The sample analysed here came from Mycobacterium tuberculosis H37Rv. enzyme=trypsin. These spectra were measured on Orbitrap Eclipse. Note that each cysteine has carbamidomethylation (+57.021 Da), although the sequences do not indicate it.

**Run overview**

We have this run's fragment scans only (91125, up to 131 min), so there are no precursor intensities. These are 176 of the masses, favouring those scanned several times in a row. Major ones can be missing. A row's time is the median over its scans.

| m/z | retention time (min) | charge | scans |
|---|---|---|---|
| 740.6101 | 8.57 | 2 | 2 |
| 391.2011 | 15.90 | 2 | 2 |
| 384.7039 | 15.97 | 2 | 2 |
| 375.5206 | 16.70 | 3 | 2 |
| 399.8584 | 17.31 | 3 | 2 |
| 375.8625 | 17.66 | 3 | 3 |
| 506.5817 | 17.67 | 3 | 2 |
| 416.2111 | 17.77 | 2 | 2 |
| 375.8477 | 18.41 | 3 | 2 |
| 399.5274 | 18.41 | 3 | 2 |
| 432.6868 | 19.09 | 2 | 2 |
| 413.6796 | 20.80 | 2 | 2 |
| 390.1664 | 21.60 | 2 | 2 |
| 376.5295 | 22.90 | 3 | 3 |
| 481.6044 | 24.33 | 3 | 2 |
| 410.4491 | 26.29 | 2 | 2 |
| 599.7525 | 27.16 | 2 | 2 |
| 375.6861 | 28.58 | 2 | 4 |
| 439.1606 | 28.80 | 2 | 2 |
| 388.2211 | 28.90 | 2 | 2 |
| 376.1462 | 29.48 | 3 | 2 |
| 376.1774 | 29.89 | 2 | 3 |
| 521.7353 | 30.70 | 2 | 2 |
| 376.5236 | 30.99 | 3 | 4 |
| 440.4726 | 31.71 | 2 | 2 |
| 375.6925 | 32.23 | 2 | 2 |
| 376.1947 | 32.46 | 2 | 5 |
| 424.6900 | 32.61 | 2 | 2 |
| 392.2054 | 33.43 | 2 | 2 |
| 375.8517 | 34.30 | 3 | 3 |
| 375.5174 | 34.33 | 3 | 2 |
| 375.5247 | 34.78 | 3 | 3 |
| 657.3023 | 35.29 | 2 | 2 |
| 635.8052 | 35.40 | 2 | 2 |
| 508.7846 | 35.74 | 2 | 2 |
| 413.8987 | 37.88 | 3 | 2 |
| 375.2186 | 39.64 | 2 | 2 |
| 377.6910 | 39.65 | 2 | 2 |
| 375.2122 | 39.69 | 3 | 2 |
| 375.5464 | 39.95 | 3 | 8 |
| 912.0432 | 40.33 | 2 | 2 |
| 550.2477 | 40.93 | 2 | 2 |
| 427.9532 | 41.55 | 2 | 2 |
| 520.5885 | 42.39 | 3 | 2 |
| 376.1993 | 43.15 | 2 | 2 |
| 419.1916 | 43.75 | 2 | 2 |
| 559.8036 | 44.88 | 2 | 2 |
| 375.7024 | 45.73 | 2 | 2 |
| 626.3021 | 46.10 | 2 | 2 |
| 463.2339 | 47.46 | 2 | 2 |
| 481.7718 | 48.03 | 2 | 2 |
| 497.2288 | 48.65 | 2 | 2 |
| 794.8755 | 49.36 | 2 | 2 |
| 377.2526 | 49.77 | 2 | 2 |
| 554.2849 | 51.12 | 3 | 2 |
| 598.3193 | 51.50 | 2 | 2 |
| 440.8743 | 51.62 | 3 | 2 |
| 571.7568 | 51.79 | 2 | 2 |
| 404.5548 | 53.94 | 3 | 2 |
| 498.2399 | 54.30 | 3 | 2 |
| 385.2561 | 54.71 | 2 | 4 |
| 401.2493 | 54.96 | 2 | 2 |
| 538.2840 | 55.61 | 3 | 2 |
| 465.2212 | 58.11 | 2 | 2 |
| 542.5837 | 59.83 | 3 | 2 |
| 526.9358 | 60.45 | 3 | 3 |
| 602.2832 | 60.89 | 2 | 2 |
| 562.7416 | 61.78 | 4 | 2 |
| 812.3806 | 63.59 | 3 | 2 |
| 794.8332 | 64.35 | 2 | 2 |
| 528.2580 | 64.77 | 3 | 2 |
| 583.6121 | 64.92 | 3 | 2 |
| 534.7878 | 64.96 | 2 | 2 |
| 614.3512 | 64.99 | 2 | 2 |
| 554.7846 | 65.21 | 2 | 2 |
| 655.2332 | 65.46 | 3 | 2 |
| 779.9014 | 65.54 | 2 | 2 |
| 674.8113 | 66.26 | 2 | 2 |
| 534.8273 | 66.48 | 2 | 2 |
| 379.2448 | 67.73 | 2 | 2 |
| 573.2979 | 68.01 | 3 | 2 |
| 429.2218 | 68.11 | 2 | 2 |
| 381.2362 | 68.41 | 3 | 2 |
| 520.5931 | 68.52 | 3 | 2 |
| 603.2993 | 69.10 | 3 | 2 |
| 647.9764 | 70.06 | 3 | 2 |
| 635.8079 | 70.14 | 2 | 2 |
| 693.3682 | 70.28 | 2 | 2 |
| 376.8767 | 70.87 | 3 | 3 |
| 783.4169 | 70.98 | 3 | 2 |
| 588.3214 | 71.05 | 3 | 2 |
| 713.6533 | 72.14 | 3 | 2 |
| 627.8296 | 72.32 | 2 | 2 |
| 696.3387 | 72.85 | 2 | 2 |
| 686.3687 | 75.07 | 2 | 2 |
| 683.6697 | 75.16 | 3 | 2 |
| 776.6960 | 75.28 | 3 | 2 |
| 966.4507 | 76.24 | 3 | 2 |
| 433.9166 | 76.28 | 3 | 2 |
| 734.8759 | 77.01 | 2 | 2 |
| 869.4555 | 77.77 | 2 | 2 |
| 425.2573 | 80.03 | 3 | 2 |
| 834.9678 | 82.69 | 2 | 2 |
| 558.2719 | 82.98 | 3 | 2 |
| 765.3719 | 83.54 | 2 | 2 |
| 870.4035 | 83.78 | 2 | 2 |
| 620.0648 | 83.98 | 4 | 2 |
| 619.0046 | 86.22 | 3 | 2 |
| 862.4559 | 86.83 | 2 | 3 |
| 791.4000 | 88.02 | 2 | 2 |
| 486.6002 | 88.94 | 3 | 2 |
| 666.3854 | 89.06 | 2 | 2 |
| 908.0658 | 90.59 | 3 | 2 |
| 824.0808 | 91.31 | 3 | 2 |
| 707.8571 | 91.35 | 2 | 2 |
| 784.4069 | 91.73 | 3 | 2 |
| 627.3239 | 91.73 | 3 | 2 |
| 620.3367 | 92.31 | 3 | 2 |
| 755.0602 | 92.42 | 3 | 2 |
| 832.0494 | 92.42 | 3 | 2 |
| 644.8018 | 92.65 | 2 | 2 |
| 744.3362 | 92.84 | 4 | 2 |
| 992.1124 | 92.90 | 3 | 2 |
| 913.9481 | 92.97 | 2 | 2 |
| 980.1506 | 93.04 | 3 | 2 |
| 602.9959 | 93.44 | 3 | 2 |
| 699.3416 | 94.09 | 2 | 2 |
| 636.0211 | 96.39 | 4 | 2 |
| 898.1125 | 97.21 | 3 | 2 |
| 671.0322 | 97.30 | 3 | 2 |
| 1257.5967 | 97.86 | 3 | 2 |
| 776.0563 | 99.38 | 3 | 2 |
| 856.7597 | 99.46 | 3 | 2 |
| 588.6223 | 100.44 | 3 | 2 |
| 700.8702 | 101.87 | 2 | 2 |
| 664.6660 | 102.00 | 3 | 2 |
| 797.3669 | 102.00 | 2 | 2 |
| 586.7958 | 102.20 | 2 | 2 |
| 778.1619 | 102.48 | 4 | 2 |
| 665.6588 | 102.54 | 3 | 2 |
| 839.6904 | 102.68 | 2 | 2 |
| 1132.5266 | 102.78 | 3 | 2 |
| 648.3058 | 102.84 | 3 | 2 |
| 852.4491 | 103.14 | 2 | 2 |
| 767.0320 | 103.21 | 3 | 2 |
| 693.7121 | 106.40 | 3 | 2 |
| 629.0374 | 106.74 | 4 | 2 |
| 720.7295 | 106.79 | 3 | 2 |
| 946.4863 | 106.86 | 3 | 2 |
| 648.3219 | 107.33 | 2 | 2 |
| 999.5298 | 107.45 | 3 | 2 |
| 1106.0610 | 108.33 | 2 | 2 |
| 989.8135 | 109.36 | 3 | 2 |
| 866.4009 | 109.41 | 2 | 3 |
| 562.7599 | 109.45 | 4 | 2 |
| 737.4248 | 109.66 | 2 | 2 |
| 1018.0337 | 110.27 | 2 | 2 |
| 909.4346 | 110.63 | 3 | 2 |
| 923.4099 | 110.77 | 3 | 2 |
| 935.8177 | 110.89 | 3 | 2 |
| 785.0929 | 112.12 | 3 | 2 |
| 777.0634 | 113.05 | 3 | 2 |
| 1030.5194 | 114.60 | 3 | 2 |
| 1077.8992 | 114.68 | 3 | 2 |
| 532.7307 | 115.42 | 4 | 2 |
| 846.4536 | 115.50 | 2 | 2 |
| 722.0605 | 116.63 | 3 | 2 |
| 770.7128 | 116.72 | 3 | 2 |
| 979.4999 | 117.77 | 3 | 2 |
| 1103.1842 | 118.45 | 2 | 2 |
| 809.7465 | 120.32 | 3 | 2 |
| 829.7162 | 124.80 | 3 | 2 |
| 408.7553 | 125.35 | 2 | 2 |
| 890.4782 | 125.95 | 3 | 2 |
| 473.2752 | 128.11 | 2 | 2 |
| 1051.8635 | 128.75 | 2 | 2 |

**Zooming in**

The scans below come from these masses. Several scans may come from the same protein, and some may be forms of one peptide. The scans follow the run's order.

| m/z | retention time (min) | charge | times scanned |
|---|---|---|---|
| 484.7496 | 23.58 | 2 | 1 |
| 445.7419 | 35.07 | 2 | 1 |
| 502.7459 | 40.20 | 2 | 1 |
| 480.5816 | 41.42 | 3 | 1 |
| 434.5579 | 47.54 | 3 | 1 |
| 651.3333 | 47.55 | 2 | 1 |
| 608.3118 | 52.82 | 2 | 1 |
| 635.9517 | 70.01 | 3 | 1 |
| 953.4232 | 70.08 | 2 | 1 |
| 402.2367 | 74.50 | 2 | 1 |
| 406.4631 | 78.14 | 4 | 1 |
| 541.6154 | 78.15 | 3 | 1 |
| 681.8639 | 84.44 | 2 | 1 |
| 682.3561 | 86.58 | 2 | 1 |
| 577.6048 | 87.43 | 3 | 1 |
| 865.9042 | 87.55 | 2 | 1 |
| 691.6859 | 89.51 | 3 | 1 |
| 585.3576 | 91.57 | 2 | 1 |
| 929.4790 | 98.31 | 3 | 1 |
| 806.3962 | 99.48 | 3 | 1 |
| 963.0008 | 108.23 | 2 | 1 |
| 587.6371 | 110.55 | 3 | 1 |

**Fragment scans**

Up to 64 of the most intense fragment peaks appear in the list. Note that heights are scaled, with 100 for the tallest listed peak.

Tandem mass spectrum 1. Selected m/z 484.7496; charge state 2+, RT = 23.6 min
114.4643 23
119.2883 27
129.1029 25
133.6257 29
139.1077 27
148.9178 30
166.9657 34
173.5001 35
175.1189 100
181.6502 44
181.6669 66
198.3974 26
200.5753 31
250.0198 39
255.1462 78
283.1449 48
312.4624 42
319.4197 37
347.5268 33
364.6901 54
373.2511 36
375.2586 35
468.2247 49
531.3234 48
What each peak is: no ion series assigned
Candidate: no confident match

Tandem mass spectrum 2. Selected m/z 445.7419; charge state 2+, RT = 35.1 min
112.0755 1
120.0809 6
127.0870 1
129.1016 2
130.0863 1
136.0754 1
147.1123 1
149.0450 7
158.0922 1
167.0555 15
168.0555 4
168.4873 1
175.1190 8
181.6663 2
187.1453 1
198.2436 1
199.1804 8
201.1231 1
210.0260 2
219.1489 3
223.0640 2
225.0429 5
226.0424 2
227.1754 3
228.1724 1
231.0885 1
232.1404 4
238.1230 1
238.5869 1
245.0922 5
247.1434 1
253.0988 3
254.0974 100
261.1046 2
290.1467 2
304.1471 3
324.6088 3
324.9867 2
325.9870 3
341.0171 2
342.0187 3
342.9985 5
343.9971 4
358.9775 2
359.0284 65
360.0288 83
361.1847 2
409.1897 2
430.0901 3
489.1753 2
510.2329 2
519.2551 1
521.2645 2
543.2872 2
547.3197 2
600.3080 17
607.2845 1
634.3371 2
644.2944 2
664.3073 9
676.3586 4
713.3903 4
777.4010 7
What each peak is:
y1-NH3	158.09
y1	175.12
a2	199.18
b2	227.18
y5(2+)	304.15
y3	409.19
y4	510.23
y5-CH4SO	543.29
y6-CH4SO	600.31
y5	607.28
y6	664.31
y7-CH4SO	713.39
y7	777.40
Candidate: ILGPTSM[Oxidation]R
Assignment confidence: 90%
From: Probable cysteine desulfurase (csd, P9WQ69)

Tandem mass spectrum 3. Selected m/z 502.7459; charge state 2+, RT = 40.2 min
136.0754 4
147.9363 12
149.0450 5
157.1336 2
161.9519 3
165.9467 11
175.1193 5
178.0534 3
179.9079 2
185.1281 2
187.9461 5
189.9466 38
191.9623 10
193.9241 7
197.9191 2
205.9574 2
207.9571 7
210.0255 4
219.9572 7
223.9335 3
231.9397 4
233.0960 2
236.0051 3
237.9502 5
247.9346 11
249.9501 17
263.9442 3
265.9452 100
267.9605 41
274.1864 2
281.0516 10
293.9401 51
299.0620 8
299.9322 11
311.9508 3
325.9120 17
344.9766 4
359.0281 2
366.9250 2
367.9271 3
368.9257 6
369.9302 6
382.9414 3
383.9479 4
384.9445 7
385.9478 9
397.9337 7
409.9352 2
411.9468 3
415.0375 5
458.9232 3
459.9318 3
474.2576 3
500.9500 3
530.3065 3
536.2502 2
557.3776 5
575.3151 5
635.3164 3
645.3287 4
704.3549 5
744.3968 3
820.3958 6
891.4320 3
What each peak is:
y1	175.12
a2	233.10
y4	530.31
y5	645.33
y6	744.40
Candidate: EMVDQINR
Assignment confidence: 90%
From: Acetyltransferase Pat (Rv0998, O05581)
Likely co-fragmented peptide: LAGQVETMR [z=2] - b2 185.13, y4 536.25, y5 635.32, y7 820.40, y8 891.43

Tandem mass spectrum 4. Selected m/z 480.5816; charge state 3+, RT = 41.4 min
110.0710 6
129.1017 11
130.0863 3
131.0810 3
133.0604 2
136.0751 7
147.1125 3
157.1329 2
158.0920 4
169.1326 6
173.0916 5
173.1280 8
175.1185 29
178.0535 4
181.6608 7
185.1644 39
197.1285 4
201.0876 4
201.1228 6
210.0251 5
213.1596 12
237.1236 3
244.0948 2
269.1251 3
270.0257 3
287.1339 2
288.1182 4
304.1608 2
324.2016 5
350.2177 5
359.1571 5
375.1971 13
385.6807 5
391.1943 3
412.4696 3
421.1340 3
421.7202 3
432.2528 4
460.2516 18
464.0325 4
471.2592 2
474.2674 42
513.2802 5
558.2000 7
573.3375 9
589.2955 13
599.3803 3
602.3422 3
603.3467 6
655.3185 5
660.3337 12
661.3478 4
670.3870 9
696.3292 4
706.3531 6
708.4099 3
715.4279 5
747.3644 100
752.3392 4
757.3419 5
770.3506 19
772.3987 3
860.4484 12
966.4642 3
What each peak is:
imm(H)	110.07
y1-NH3	158.09
y1	175.12
a2	185.16
b2	213.16
y2-NH3	287.13
y2	304.16
b3	350.22
y3	375.20
b7(2+)	385.68
y4	474.27
y5	573.34
b6	655.32
y6	670.39
b7-CH4SO	706.35
b7-H2O	752.34
b7	770.35
b9	966.46
Candidate: VIHTGM[Oxidation]DPVVAER
Assignment confidence: 99%
From: Arginine deiminase (arcA, P9WQ05)
Likely co-fragmented peptide: VLSAEAVDR [z=2] - y4 460.25, y5 589.30, y6 660.33, y7 747.36, y8 860.45

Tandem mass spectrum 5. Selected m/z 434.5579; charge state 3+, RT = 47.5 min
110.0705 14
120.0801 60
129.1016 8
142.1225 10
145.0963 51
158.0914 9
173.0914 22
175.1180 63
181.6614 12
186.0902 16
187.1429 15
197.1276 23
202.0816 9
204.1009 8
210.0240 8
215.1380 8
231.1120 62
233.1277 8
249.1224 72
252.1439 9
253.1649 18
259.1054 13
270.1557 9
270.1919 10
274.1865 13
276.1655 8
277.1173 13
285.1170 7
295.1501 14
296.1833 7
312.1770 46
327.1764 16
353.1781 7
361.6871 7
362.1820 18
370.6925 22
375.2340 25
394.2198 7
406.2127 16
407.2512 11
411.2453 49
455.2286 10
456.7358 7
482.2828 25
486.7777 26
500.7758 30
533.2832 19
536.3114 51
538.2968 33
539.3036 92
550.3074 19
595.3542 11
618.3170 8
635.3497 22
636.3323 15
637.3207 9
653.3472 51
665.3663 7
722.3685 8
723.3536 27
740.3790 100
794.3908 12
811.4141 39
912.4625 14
What each peak is:
imm(H)	110.07
imm(F)	120.08
TA-CO internal	145.10
y1-NH3	158.09
TA internal	173.09
y1	175.12
LT-CO internal	187.14
LT-H2O internal	197.13
SN internal	202.08
LT internal	215.14
a2	249.12
b2-H2O	259.11
y5(2+)	270.16
b2	277.12
y2-NH3	295.15
y2	312.18
y6(2+)	327.18
y7-H2O(2+)	361.69
y7-NH3(2+)	362.18
y7(2+)	370.69
y3-NH3	394.22
y8(2+)	406.21
y3	411.25
y9(2+)	456.74
y4	482.28
y5	539.30
y6	653.35
y7-H2O	722.37
y7-NH3	723.35
y7	740.38
y8-NH3	794.39
y8	811.41
y9	912.46
Candidate: EFLTASNGAVHR
Assignment confidence: 99%
From: Probable cysteine desulfurase (csd, P9WQ69)
Likely co-fragmented peptide: LRHPDRPAGVPYVTR [z=4] - b2 270.19, y2 276.17, y3 375.23, b3 407.25, y4 538.30, y5 635.35

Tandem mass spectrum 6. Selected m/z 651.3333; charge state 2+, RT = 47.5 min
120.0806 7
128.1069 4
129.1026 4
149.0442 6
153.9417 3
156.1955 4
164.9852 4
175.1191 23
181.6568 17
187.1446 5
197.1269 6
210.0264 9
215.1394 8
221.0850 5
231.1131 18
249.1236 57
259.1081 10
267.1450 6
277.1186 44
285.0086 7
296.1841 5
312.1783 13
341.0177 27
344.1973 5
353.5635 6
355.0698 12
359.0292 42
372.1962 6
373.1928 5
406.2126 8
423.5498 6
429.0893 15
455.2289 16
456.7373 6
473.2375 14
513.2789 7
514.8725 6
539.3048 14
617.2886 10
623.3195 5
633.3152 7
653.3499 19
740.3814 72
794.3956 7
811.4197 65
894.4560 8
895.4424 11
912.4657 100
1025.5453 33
Same neutral mass as scan 5, at another charge and at about the same time. The peaks in common include scan 5's y2, y5, y6, y7, y8, y8(2+), y9 and y9(2+).
What each peak is:
imm(F)	120.08
y1	175.12
LT-CO internal	187.14
LT-H2O internal	197.13
LT internal	215.14
a2	249.12
b2-H2O	259.11
b2	277.12
y2	312.18
b3-H2O	372.20
y8(2+)	406.21
y9(2+)	456.74
b4-H2O	473.24
y10(2+)	513.28
y5	539.30
y6	653.35
y7	740.38
y8-NH3	794.40
y8	811.42
y9-H2O	894.46
y9-NH3	895.44
y9	912.47
y10	1025.55
Candidate: EFLTASNGAVHR
Assignment confidence: 99%
From: Probable cysteine desulfurase (csd, P9WQ69)

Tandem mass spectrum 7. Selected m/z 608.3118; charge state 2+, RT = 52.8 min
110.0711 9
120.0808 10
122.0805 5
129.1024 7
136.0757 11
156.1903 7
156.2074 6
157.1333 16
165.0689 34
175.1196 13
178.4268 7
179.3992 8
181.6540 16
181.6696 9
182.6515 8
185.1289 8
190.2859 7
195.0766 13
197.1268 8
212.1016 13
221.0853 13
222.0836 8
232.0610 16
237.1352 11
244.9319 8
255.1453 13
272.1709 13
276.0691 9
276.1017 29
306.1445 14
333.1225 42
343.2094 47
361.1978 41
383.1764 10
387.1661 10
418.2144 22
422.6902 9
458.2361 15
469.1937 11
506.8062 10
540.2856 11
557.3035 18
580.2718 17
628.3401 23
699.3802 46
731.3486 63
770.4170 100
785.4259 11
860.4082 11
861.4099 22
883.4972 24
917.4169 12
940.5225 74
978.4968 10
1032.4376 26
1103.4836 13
What each peak is:
IA-CO internal	157.13
y1	175.12
IA internal	185.13
b2-CH4SO	212.10
y2-NH3	255.15
y2	272.17
b2	276.10
b3	333.12
y3	343.21
y4	458.24
y5	557.30
y6	628.34
y7	699.38
y8	770.42
y9	883.50
y10	940.52
Candidate: M[Oxidation]QGIAAAVDAPR
Assignment confidence: 99%
From: Arginine deiminase (arcA, P9WQ05)

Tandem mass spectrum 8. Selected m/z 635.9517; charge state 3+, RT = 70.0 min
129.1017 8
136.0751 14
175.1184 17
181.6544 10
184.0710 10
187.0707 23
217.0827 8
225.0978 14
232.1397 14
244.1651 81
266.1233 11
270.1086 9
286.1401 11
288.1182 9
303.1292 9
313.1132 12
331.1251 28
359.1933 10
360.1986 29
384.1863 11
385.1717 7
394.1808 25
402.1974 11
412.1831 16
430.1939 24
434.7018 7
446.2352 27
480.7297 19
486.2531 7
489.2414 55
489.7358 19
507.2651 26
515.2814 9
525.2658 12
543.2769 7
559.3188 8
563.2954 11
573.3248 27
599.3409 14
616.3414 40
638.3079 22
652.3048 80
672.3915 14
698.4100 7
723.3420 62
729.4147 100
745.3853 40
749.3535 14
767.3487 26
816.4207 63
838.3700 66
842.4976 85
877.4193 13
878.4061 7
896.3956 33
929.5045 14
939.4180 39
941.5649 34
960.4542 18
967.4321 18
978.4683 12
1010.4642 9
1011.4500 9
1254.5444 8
What each peak is:
imm(Y)	136.08
y1	175.12
y2	232.14
b3	266.12
ATD-H2O internal	270.11
ATD internal	288.12
y3	360.20
b4	394.18
y4	489.24
b5	507.27
b6	638.31
y5	652.30
y6	723.34
b7	767.35
y7	838.37
b8	896.40
y8	939.42
b9	967.43
y9	1010.46
b12	1254.54
Candidate: GAHQLMEEATDAYEQGR
Assignment confidence: 99%
From: Probable cysteine desulfurase (csd, P9WQ69)
Likely co-fragmented peptide: SHPLQGEQTLAEGIAAER [z=3] - b2 225.10, y4 446.24, y5 559.32, b5 563.30, y6 616.34, y7 745.39, b7 749.35, y8 816.42, b8 877.42, y9 929.50, b9 978.47

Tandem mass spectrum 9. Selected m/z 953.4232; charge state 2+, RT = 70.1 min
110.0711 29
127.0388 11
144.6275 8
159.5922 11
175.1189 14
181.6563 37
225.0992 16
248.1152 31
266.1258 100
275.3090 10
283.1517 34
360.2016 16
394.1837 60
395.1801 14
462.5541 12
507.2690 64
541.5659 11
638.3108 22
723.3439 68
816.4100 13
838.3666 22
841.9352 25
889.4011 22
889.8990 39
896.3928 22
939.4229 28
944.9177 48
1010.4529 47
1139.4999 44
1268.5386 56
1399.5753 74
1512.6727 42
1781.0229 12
Same neutral mass as scan 8, in a different charge state and at about the same time. Recurring here: that scan's b6, b8, y1, y3, y6, y7, y8 and y9.
What each peak is:
imm(H)	110.07
y1	175.12
b3-H2O	248.12
b3	266.13
y3	360.20
b4	394.18
b5	507.27
b6	638.31
y6	723.34
y7	838.37
y15(2+)	889.40
y15(2+) iso1	889.90
b8	896.39
y8	939.42
precursor-NH3(2+)	944.92
y9	1010.45
y10	1139.50
y11	1268.54
y12	1399.58
y13	1512.67
Candidate: GAHQLMEEATDAYEQGR
Assignment confidence: 99%
From: Probable cysteine desulfurase (csd, P9WQ69)

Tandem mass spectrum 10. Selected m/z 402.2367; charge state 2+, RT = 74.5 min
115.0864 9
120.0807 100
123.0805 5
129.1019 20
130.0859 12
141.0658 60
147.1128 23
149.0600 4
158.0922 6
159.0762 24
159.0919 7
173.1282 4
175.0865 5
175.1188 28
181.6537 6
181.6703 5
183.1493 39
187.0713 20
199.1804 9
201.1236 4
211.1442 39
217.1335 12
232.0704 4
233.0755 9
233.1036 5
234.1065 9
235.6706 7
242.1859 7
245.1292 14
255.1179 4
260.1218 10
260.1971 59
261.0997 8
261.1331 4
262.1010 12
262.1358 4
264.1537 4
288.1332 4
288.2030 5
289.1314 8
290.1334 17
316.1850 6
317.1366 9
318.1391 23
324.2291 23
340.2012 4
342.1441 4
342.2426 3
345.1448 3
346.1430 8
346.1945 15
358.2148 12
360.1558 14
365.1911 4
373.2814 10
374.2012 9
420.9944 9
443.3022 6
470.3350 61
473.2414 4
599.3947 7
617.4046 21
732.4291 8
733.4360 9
What each peak is:
imm(F)	120.08
y1-H2O	129.10
y1-NH3	130.09
y1	147.11
a2	159.08
b2	187.07
y4(2+)	235.67
y2-H2O	242.19
y2	260.20
PIL internal	324.23
FPI internal	358.21
DFP internal	360.16
y3	373.28
y4	470.34
DFPI internal	473.24
y5	617.40
y6	732.43
Candidate: ADFPILK
Assignment confidence: 99%
From: Probable cysteine desulfurase (csd, P9WQ69)

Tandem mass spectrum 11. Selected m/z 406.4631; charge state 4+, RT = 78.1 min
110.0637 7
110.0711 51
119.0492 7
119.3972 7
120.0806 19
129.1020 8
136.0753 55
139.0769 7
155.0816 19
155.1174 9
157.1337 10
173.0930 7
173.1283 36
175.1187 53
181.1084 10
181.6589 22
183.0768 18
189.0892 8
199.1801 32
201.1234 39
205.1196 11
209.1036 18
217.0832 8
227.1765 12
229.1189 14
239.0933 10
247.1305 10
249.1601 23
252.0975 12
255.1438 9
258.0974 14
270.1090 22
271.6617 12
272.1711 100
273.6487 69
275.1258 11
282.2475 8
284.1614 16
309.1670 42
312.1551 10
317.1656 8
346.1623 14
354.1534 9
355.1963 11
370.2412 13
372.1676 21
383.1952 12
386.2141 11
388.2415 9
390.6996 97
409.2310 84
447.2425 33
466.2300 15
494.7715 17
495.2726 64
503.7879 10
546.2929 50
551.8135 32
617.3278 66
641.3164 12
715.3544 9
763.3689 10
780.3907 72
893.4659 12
What each peak is:
imm(H)	110.07
imm(Y)	136.08
a2	173.09
SL-CO internal	173.13
y1	175.12
AH-CO internal	181.11
b2-H2O	183.08
TD-CO internal	189.09
LI-CO internal	199.18
SL internal	201.12
y3(2+)	205.12
AH internal	209.10
TD internal	217.08
LI internal	227.18
DL internal	229.12
HH-CO internal	247.13
y2-NH3	255.14
b3-H2O	270.11
y2	272.17
y4(2+)	273.65
HH internal	275.13
y5(2+)	309.17
AHH internal	346.16
YAH internal	372.17
b4-H2O	383.20
y6(2+)	390.70
y3	409.23
y7(2+)	447.24
y8-NH3(2+)	495.27
y8(2+)	503.79
y4	546.29
y5	617.33
y6-NH3	763.37
y6	780.39
y7	893.47
Candidate: EASLTDLIYAHHPR
Assignment confidence: 99%
From: Arginine deiminase (arcA, P9WQ05)

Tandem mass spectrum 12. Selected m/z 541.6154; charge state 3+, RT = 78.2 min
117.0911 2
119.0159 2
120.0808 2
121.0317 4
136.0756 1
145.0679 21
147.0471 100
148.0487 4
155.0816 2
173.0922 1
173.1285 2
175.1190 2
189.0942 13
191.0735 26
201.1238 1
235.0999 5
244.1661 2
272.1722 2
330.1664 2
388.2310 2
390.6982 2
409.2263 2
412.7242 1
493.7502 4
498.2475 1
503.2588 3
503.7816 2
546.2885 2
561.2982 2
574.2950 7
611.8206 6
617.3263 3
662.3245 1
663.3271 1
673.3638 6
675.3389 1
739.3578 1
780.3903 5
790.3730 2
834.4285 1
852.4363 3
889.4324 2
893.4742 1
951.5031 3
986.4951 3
The same neutral mass as scan 11, at another charge and at about the same time. Recurring here: scan 11's y2, y3, y4, y5, y6, y6(2+), y7 and y8(2+).
What each peak is:
imm(Y)	136.08
a2	173.09
y1	175.12
y2	272.17
y6(2+)	390.70
y3	409.23
y8(2+)	503.78
y4	546.29
y9(2+)	561.30
y10(2+)	611.82
y5	617.33
y6	780.39
y7	893.47
Candidate: EASLTDLIYAHHPR
Assignment confidence: 90%
From: Arginine deiminase (arcA, P9WQ05)

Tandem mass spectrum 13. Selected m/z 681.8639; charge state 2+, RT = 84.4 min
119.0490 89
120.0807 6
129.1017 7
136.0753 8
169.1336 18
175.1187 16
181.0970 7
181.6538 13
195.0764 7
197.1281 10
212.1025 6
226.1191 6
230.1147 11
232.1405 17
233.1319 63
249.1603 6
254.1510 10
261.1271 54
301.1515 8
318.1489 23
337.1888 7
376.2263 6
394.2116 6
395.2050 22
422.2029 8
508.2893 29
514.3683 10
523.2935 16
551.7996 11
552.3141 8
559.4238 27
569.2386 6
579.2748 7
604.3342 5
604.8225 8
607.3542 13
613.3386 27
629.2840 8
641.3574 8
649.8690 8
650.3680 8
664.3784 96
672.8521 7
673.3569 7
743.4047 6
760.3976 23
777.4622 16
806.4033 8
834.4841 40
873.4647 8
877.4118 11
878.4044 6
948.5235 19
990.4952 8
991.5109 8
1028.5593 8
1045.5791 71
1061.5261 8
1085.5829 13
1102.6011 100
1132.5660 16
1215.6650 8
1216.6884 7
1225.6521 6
What each peak is:
imm(Y)	136.08
y1	175.12
b2-CH4SO	197.13
PN internal	212.10
y2	232.14
a2	233.13
b3-CH4SO	254.15
b2	261.13
b3	318.15
VLY internal	376.23
y3	395.21
y4	508.29
y10(2+)	523.29
y11(2+)	551.80
b6-NH3	569.24
y5	607.35
precursor-CH4SO(2+)	649.87
precursor-CH4SO(2+) iso1	650.37
y6	664.38
precursor-H2O(2+)	672.85
precursor-NH3(2+)	673.36
y7	777.46
y8	834.48
y9	948.52
y10-NH3	1028.56
y10	1045.58
y11-NH3	1085.58
y11	1102.60
Candidate: M[Oxidation]LGPNGIGVLYGR
Assignment confidence: 99%
From: Probable cysteine desulfurase (csd, P9WQ69)
Likely co-fragmented peptide: TQAALLEAMEER [z=2] - b2 230.11, b3 301.15, y7 877.41, y8 990.50, y9 1061.53, y10 1132.57

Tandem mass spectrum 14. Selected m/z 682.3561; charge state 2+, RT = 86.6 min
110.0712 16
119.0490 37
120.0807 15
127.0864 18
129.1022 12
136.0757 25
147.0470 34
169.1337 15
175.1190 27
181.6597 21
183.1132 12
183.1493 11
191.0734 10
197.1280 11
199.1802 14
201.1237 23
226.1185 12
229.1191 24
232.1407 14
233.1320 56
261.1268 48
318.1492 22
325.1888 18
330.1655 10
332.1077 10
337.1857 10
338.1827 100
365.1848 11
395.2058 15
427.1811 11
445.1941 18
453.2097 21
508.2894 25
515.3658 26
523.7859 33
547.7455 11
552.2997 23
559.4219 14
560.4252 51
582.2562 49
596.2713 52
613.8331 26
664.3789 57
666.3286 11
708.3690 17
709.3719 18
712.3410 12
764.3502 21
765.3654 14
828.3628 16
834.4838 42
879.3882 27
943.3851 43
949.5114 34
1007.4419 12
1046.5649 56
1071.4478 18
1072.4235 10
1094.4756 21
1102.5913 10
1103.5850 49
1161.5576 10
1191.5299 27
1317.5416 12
Against scan 13, the neutral mass is about 0.98 Da heavier. Recurring here: that scan's b2, b3, y1, y2, y3, y4, y6 and y8. Shifted by that mass, divided by the ion's charge: that scan's y9 to 949.51, y10 to 1046.56, y10(2+) to 523.79, y11 to 1103.59, y11(2+) to 552.30.
What each peak is:
imm(Y)	136.08
y1	175.12
b2-CH4SO	197.13
y2	232.14
a2	233.13
b2	261.13
b3	318.15
y3	395.21
y4	508.29
y10(2+)	523.79
y11(2+)	552.30
y6	664.38
y8	834.48
y9	949.51
y10	1046.56
y11	1103.59
Candidate: M[Oxidation]LGPN[Deamidated]GIGVLYGR
Assignment confidence: 99%
From: Probable cysteine desulfurase (csd, P9WQ69)

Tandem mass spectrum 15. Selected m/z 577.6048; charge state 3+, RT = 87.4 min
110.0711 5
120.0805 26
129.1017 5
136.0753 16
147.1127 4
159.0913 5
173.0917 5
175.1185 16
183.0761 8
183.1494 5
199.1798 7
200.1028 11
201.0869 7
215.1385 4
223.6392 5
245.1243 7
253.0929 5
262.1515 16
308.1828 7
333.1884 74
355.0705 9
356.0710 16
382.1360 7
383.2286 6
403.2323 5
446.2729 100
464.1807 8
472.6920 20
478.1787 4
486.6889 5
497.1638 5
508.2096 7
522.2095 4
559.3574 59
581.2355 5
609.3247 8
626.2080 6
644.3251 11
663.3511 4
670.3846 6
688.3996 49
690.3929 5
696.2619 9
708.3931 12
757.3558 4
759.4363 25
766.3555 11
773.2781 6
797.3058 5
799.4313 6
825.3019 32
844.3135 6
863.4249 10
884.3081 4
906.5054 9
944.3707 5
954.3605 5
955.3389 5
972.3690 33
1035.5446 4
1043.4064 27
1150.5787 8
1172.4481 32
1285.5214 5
What each peak is:
imm(H)	110.07
imm(F)	120.08
AE-CO internal	173.09
y1	175.12
b2-NH3	183.08
b2	200.10
AE internal	201.09
y4(2+)	223.64
y2-NH3	245.12
HD internal	253.09
y2	262.15
y3	333.19
DEH internal	382.14
y4	446.27
b8-NH3(2+)	478.18
b8(2+)	486.69
DEHD internal	497.16
b9(2+)	522.21
y5	559.36
b5	581.24
y11(2+)	644.33
y6-H2O	670.38
y6	688.40
b6	696.26
y13-H2O(2+)	757.36
y7	759.44
y13(2+)	766.36
a7	797.31
b7	825.30
y8	906.51
a8	944.37
b8-H2O	954.36
b8-NH3	955.34
b8	972.37
y9	1035.54
b9	1043.41
y10	1150.58
b10	1172.45
Candidate: AQDEHDEFAELLASR
Assignment confidence: 99%
From: Arginine deiminase (arcA, P9WQ05)

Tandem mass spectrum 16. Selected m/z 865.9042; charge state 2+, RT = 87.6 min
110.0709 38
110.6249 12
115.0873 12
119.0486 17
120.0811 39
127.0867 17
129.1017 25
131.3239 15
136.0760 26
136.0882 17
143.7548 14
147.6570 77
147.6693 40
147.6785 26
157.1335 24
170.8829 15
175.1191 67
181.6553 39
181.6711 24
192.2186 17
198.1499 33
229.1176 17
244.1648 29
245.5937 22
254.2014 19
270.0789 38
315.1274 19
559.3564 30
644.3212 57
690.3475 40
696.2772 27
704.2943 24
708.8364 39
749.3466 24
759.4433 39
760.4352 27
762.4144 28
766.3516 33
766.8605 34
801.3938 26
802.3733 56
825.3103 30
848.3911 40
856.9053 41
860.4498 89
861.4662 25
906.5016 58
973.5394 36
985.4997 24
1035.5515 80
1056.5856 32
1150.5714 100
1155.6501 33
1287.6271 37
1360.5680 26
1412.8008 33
Same neutral mass as scan 15, at another charge and at about the same time. The peaks in common include scan 15's y1, y5, y7, y8, y9, y10, y11(2+) and y13(2+).
What each peak is:
imm(H)	110.07
imm(F)	120.08
y1	175.12
b3	315.13
y5	559.36
y11(2+)	644.32
y12(2+)	708.84
y7	759.44
y13(2+)	766.35
b7	825.31
precursor-H2O(2+)	856.91
y8	906.50
y9	1035.55
y10	1150.57
y11	1287.63
Candidate: AQDEHDEFAELLASR
Assignment confidence: 99%
From: Arginine deiminase (arcA, P9WQ05)

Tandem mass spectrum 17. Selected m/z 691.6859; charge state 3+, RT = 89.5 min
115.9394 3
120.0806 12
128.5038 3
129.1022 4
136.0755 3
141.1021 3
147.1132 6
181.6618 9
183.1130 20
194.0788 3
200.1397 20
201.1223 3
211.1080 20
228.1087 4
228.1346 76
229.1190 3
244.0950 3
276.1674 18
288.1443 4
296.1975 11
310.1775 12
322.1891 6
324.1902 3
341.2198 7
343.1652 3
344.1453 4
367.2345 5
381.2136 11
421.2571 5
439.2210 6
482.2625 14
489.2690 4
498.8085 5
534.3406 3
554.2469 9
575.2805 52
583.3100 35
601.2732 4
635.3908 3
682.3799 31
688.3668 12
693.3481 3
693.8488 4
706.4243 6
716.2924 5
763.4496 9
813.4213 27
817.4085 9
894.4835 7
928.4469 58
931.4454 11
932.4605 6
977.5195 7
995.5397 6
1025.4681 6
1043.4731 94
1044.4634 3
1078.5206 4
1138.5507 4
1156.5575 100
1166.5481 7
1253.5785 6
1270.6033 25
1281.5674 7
What each peak is:
imm(F)	120.08
y2	276.17
y5(2+)	288.14
b3	322.19
b4	421.26
b10-H2O(2+)	489.27
b5	534.34
y5	575.28
b6	635.39
y6	688.37
b13(2+)	693.35
b13(2+) iso1	693.85
b7	706.42
b8	763.45
y7	817.41
b9	894.48
y8	931.45
b10-H2O	977.52
b10	995.54
y9	1078.52
Candidate: LAHVLTAGMTFNELPSDTR
Assignment confidence: 99%
From: Arginine deiminase (arcA, P9WQ05)
Likely co-fragmented peptide: LNLDDMVTTAYK [z=2] - y1 147.11, b2 228.13, y2 310.18, b3 341.22, y3 381.21, y4 482.26, y5 583.31, y6 682.38, y7 813.42, y8 928.45, y9 1043.47, y10 1156.56, y11 1270.60

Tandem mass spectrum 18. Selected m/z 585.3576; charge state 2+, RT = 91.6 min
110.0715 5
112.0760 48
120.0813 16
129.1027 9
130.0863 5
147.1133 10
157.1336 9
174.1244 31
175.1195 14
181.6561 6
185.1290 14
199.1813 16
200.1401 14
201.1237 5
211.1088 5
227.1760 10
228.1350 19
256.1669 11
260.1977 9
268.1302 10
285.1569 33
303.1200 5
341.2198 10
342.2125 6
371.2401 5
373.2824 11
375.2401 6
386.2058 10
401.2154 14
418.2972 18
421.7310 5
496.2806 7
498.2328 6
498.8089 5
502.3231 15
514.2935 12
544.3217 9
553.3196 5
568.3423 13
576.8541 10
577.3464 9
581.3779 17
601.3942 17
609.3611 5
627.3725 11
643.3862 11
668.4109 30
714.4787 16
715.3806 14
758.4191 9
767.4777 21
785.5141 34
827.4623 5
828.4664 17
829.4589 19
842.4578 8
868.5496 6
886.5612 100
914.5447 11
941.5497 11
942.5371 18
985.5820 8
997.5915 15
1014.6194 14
What each peak is:
imm(F)	120.08
a2	157.13
y1	175.12
b2	185.13
b3	256.17
y3	371.24
y7-H2O(2+)	375.24
y5	581.38
y6	668.41
y7	767.48
y8	914.54
y9	985.58
Candidate: LAAFVSPIPVR
Assignment confidence: 99%
From: Acetyltransferase Pat (Rv0998, O05581)
Likely co-fragmented peptide: LLIADVGAGLAR [z=2] - b2 227.18, y6 544.32, y7 643.39, y8 758.42, y9 829.46, y10 942.54

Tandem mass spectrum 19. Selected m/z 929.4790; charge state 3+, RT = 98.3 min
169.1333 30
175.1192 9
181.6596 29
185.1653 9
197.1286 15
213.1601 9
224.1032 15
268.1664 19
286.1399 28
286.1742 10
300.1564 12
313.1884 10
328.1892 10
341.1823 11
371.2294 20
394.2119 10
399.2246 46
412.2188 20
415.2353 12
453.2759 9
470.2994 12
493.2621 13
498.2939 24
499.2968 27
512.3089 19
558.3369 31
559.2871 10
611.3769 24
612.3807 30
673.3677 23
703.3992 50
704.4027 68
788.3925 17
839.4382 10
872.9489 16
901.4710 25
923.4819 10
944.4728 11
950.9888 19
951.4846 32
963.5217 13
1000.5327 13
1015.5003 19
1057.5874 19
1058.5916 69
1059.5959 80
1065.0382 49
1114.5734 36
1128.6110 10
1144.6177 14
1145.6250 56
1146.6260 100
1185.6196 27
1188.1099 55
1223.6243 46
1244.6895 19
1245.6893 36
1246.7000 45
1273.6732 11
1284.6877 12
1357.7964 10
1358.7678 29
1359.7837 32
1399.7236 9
What each peak is:
y1	175.12
b3-H2O	224.10
PVA internal	268.17
VEG internal	286.14
a4	313.19
VVE internal	328.19
b4	341.18
b5-H2O	394.21
b5	412.22
PVAF internal	415.24
y6	558.34
b6	559.29
y7	673.37
y8	788.39
y17(2+)	872.95
y9	901.47
precursor-H2O(3+)	923.48
y19(2+)	950.99
y19(2+) iso1	951.48
y10	1000.53
y20(2+)	1015.50
y21(2+)	1065.04
y22(2+)	1114.57
y11	1128.61
y12	1185.62
y23(2+)	1188.11
y24(2+)	1223.62
y13	1284.69
y14	1399.72
Candidate: GSPVAFVVEGVHAHDVGQVLDDGGVAVR
Assignment confidence: 99%
From: Probable cysteine desulfurase (csd, P9WQ69)

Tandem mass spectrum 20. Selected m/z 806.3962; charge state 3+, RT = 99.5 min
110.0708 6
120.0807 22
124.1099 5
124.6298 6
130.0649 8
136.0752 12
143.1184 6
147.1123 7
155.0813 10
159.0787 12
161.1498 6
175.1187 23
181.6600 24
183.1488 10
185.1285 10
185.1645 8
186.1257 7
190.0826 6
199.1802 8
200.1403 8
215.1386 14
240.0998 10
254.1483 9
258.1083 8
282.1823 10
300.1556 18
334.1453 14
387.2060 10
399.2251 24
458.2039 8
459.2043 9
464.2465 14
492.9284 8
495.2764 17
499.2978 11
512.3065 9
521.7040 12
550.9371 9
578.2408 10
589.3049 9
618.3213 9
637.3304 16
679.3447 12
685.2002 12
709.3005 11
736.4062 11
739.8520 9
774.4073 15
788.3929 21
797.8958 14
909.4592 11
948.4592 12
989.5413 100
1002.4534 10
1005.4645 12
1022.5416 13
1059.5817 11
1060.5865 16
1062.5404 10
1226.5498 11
What each peak is:
imm(Y)	136.08
y1	175.12
b2-H2O	240.10
PGV internal	254.15
b2	258.11
LAP internal	282.18
y9(2+)	495.28
y5	637.33
y6	736.41
y9	989.54
y10	1060.59
Candidate: EQWDDGNNTLALAPGVVVAYER
Assignment confidence: 90%
From: Arginine deiminase (arcA, P9WQ05)

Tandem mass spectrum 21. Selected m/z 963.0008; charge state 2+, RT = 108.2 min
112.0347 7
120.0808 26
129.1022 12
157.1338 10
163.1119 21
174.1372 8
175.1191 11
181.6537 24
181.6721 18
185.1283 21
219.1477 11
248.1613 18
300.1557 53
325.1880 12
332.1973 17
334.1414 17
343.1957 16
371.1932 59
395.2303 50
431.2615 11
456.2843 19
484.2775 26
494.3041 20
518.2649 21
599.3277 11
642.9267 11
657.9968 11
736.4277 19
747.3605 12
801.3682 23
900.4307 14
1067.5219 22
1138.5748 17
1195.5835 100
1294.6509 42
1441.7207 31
What each peak is:
imm(F)	120.08
y1-H2O	129.10
IA-CO internal	157.13
IA internal	185.13
y2	248.16
b3	300.16
ALF internal	332.20
a4	343.20
b4	371.19
y3	395.23
a5	456.28
b5	484.28
y4	494.30
y6	736.43
y9	1067.52
y10	1138.57
y11	1195.58
y12	1294.65
y13	1441.72
Candidate: ADIALFVGADTDELVFTK
Assignment confidence: 99%
From: Probable cysteine desulfurase (csd, P9WQ69)

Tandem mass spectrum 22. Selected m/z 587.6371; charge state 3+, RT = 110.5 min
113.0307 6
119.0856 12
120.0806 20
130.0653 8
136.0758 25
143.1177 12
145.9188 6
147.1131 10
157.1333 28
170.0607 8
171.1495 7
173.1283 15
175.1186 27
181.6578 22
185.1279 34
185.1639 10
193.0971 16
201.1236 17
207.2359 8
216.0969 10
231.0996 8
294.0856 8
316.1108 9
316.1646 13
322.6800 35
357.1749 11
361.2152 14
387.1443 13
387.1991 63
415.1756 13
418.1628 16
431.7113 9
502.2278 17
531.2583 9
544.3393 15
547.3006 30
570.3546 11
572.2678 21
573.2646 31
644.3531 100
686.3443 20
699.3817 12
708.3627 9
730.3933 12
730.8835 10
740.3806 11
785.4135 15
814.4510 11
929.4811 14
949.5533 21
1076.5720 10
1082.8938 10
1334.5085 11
What each peak is:
imm(F)	120.08
y1	175.12
b2	216.10
y5(2+)	322.68
DQL internal	357.17
y3	361.22
y4	547.30
b5	572.27
y5	644.35
y7	814.45
y8	929.48
y9	1076.57
Candidate: NTDQLLFDGLPWVSR
Assignment confidence: 99%
From: Arginine deiminase (arcA, P9WQ05)

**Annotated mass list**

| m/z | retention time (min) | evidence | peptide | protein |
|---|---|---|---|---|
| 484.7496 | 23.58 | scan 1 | unlabelled | - |
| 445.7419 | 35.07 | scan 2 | ILGPTSM[Oxidation]R | csd |
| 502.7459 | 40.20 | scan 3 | EMVDQINR | Rv0998 |
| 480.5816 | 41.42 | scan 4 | VIHTGM[Oxidation]DPVVAER | arcA |
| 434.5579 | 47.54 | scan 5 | EFLTASNGAVHR | csd |
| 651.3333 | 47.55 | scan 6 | EFLTASNGAVHR | csd |
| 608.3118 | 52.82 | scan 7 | M[Oxidation]QGIAAAVDAPR | arcA |
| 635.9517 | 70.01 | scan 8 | GAHQLMEEATDAYEQGR | csd |
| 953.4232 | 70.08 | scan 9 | GAHQLMEEATDAYEQGR | csd |
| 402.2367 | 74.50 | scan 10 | ADFPILK | csd |
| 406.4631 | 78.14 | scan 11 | EASLTDLIYAHHPR | arcA |
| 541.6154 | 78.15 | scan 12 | EASLTDLIYAHHPR | arcA |
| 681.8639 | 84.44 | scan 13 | M[Oxidation]LGPNGIGVLYGR | csd |
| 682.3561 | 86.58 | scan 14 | M[Oxidation]LGPN[Deamidated]GIGVLYGR | csd |
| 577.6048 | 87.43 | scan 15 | AQDEHDEFAELLASR | arcA |
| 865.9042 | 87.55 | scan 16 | AQDEHDEFAELLASR | arcA |
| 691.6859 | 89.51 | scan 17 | LAHVLTAGMTFNELPSDTR | arcA |
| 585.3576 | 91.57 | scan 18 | LAAFVSPIPVR | Rv0998 |
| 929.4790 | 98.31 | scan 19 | GSPVAFVVEGVHAHDVGQVLDDGGVAVR | csd |
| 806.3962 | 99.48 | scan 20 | EQWDDGNNTLALAPGVVVAYER | arcA |
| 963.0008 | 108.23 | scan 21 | ADIALFVGADTDELVFTK | csd |
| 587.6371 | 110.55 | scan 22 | NTDQLLFDGLPWVSR | arcA |

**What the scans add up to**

- Scans 2, 5, 6, 8, 9, 10, 13, 14, 19 and 21: 7 peptides of Probable cysteine desulfurase (csd, P9WQ69). These scans cover residues 15-21, 51-97, 234-246, 331-338 and 341-368 of its 417 residues.
- Scans 3 and 18: 2 peptides of Acetyltransferase Pat (Rv0998, O05581). These scans cover residues 139-149 and 316-323 of its 333 residues.
- Scans 4, 7, 11, 12, 15, 16, 17, 20 and 22: 7 peptides of Arginine deiminase (arcA, P9WQ05). These scans cover residues 33-62, 85-96, 117-135, 185-198 and 326-360 of its 402 residues.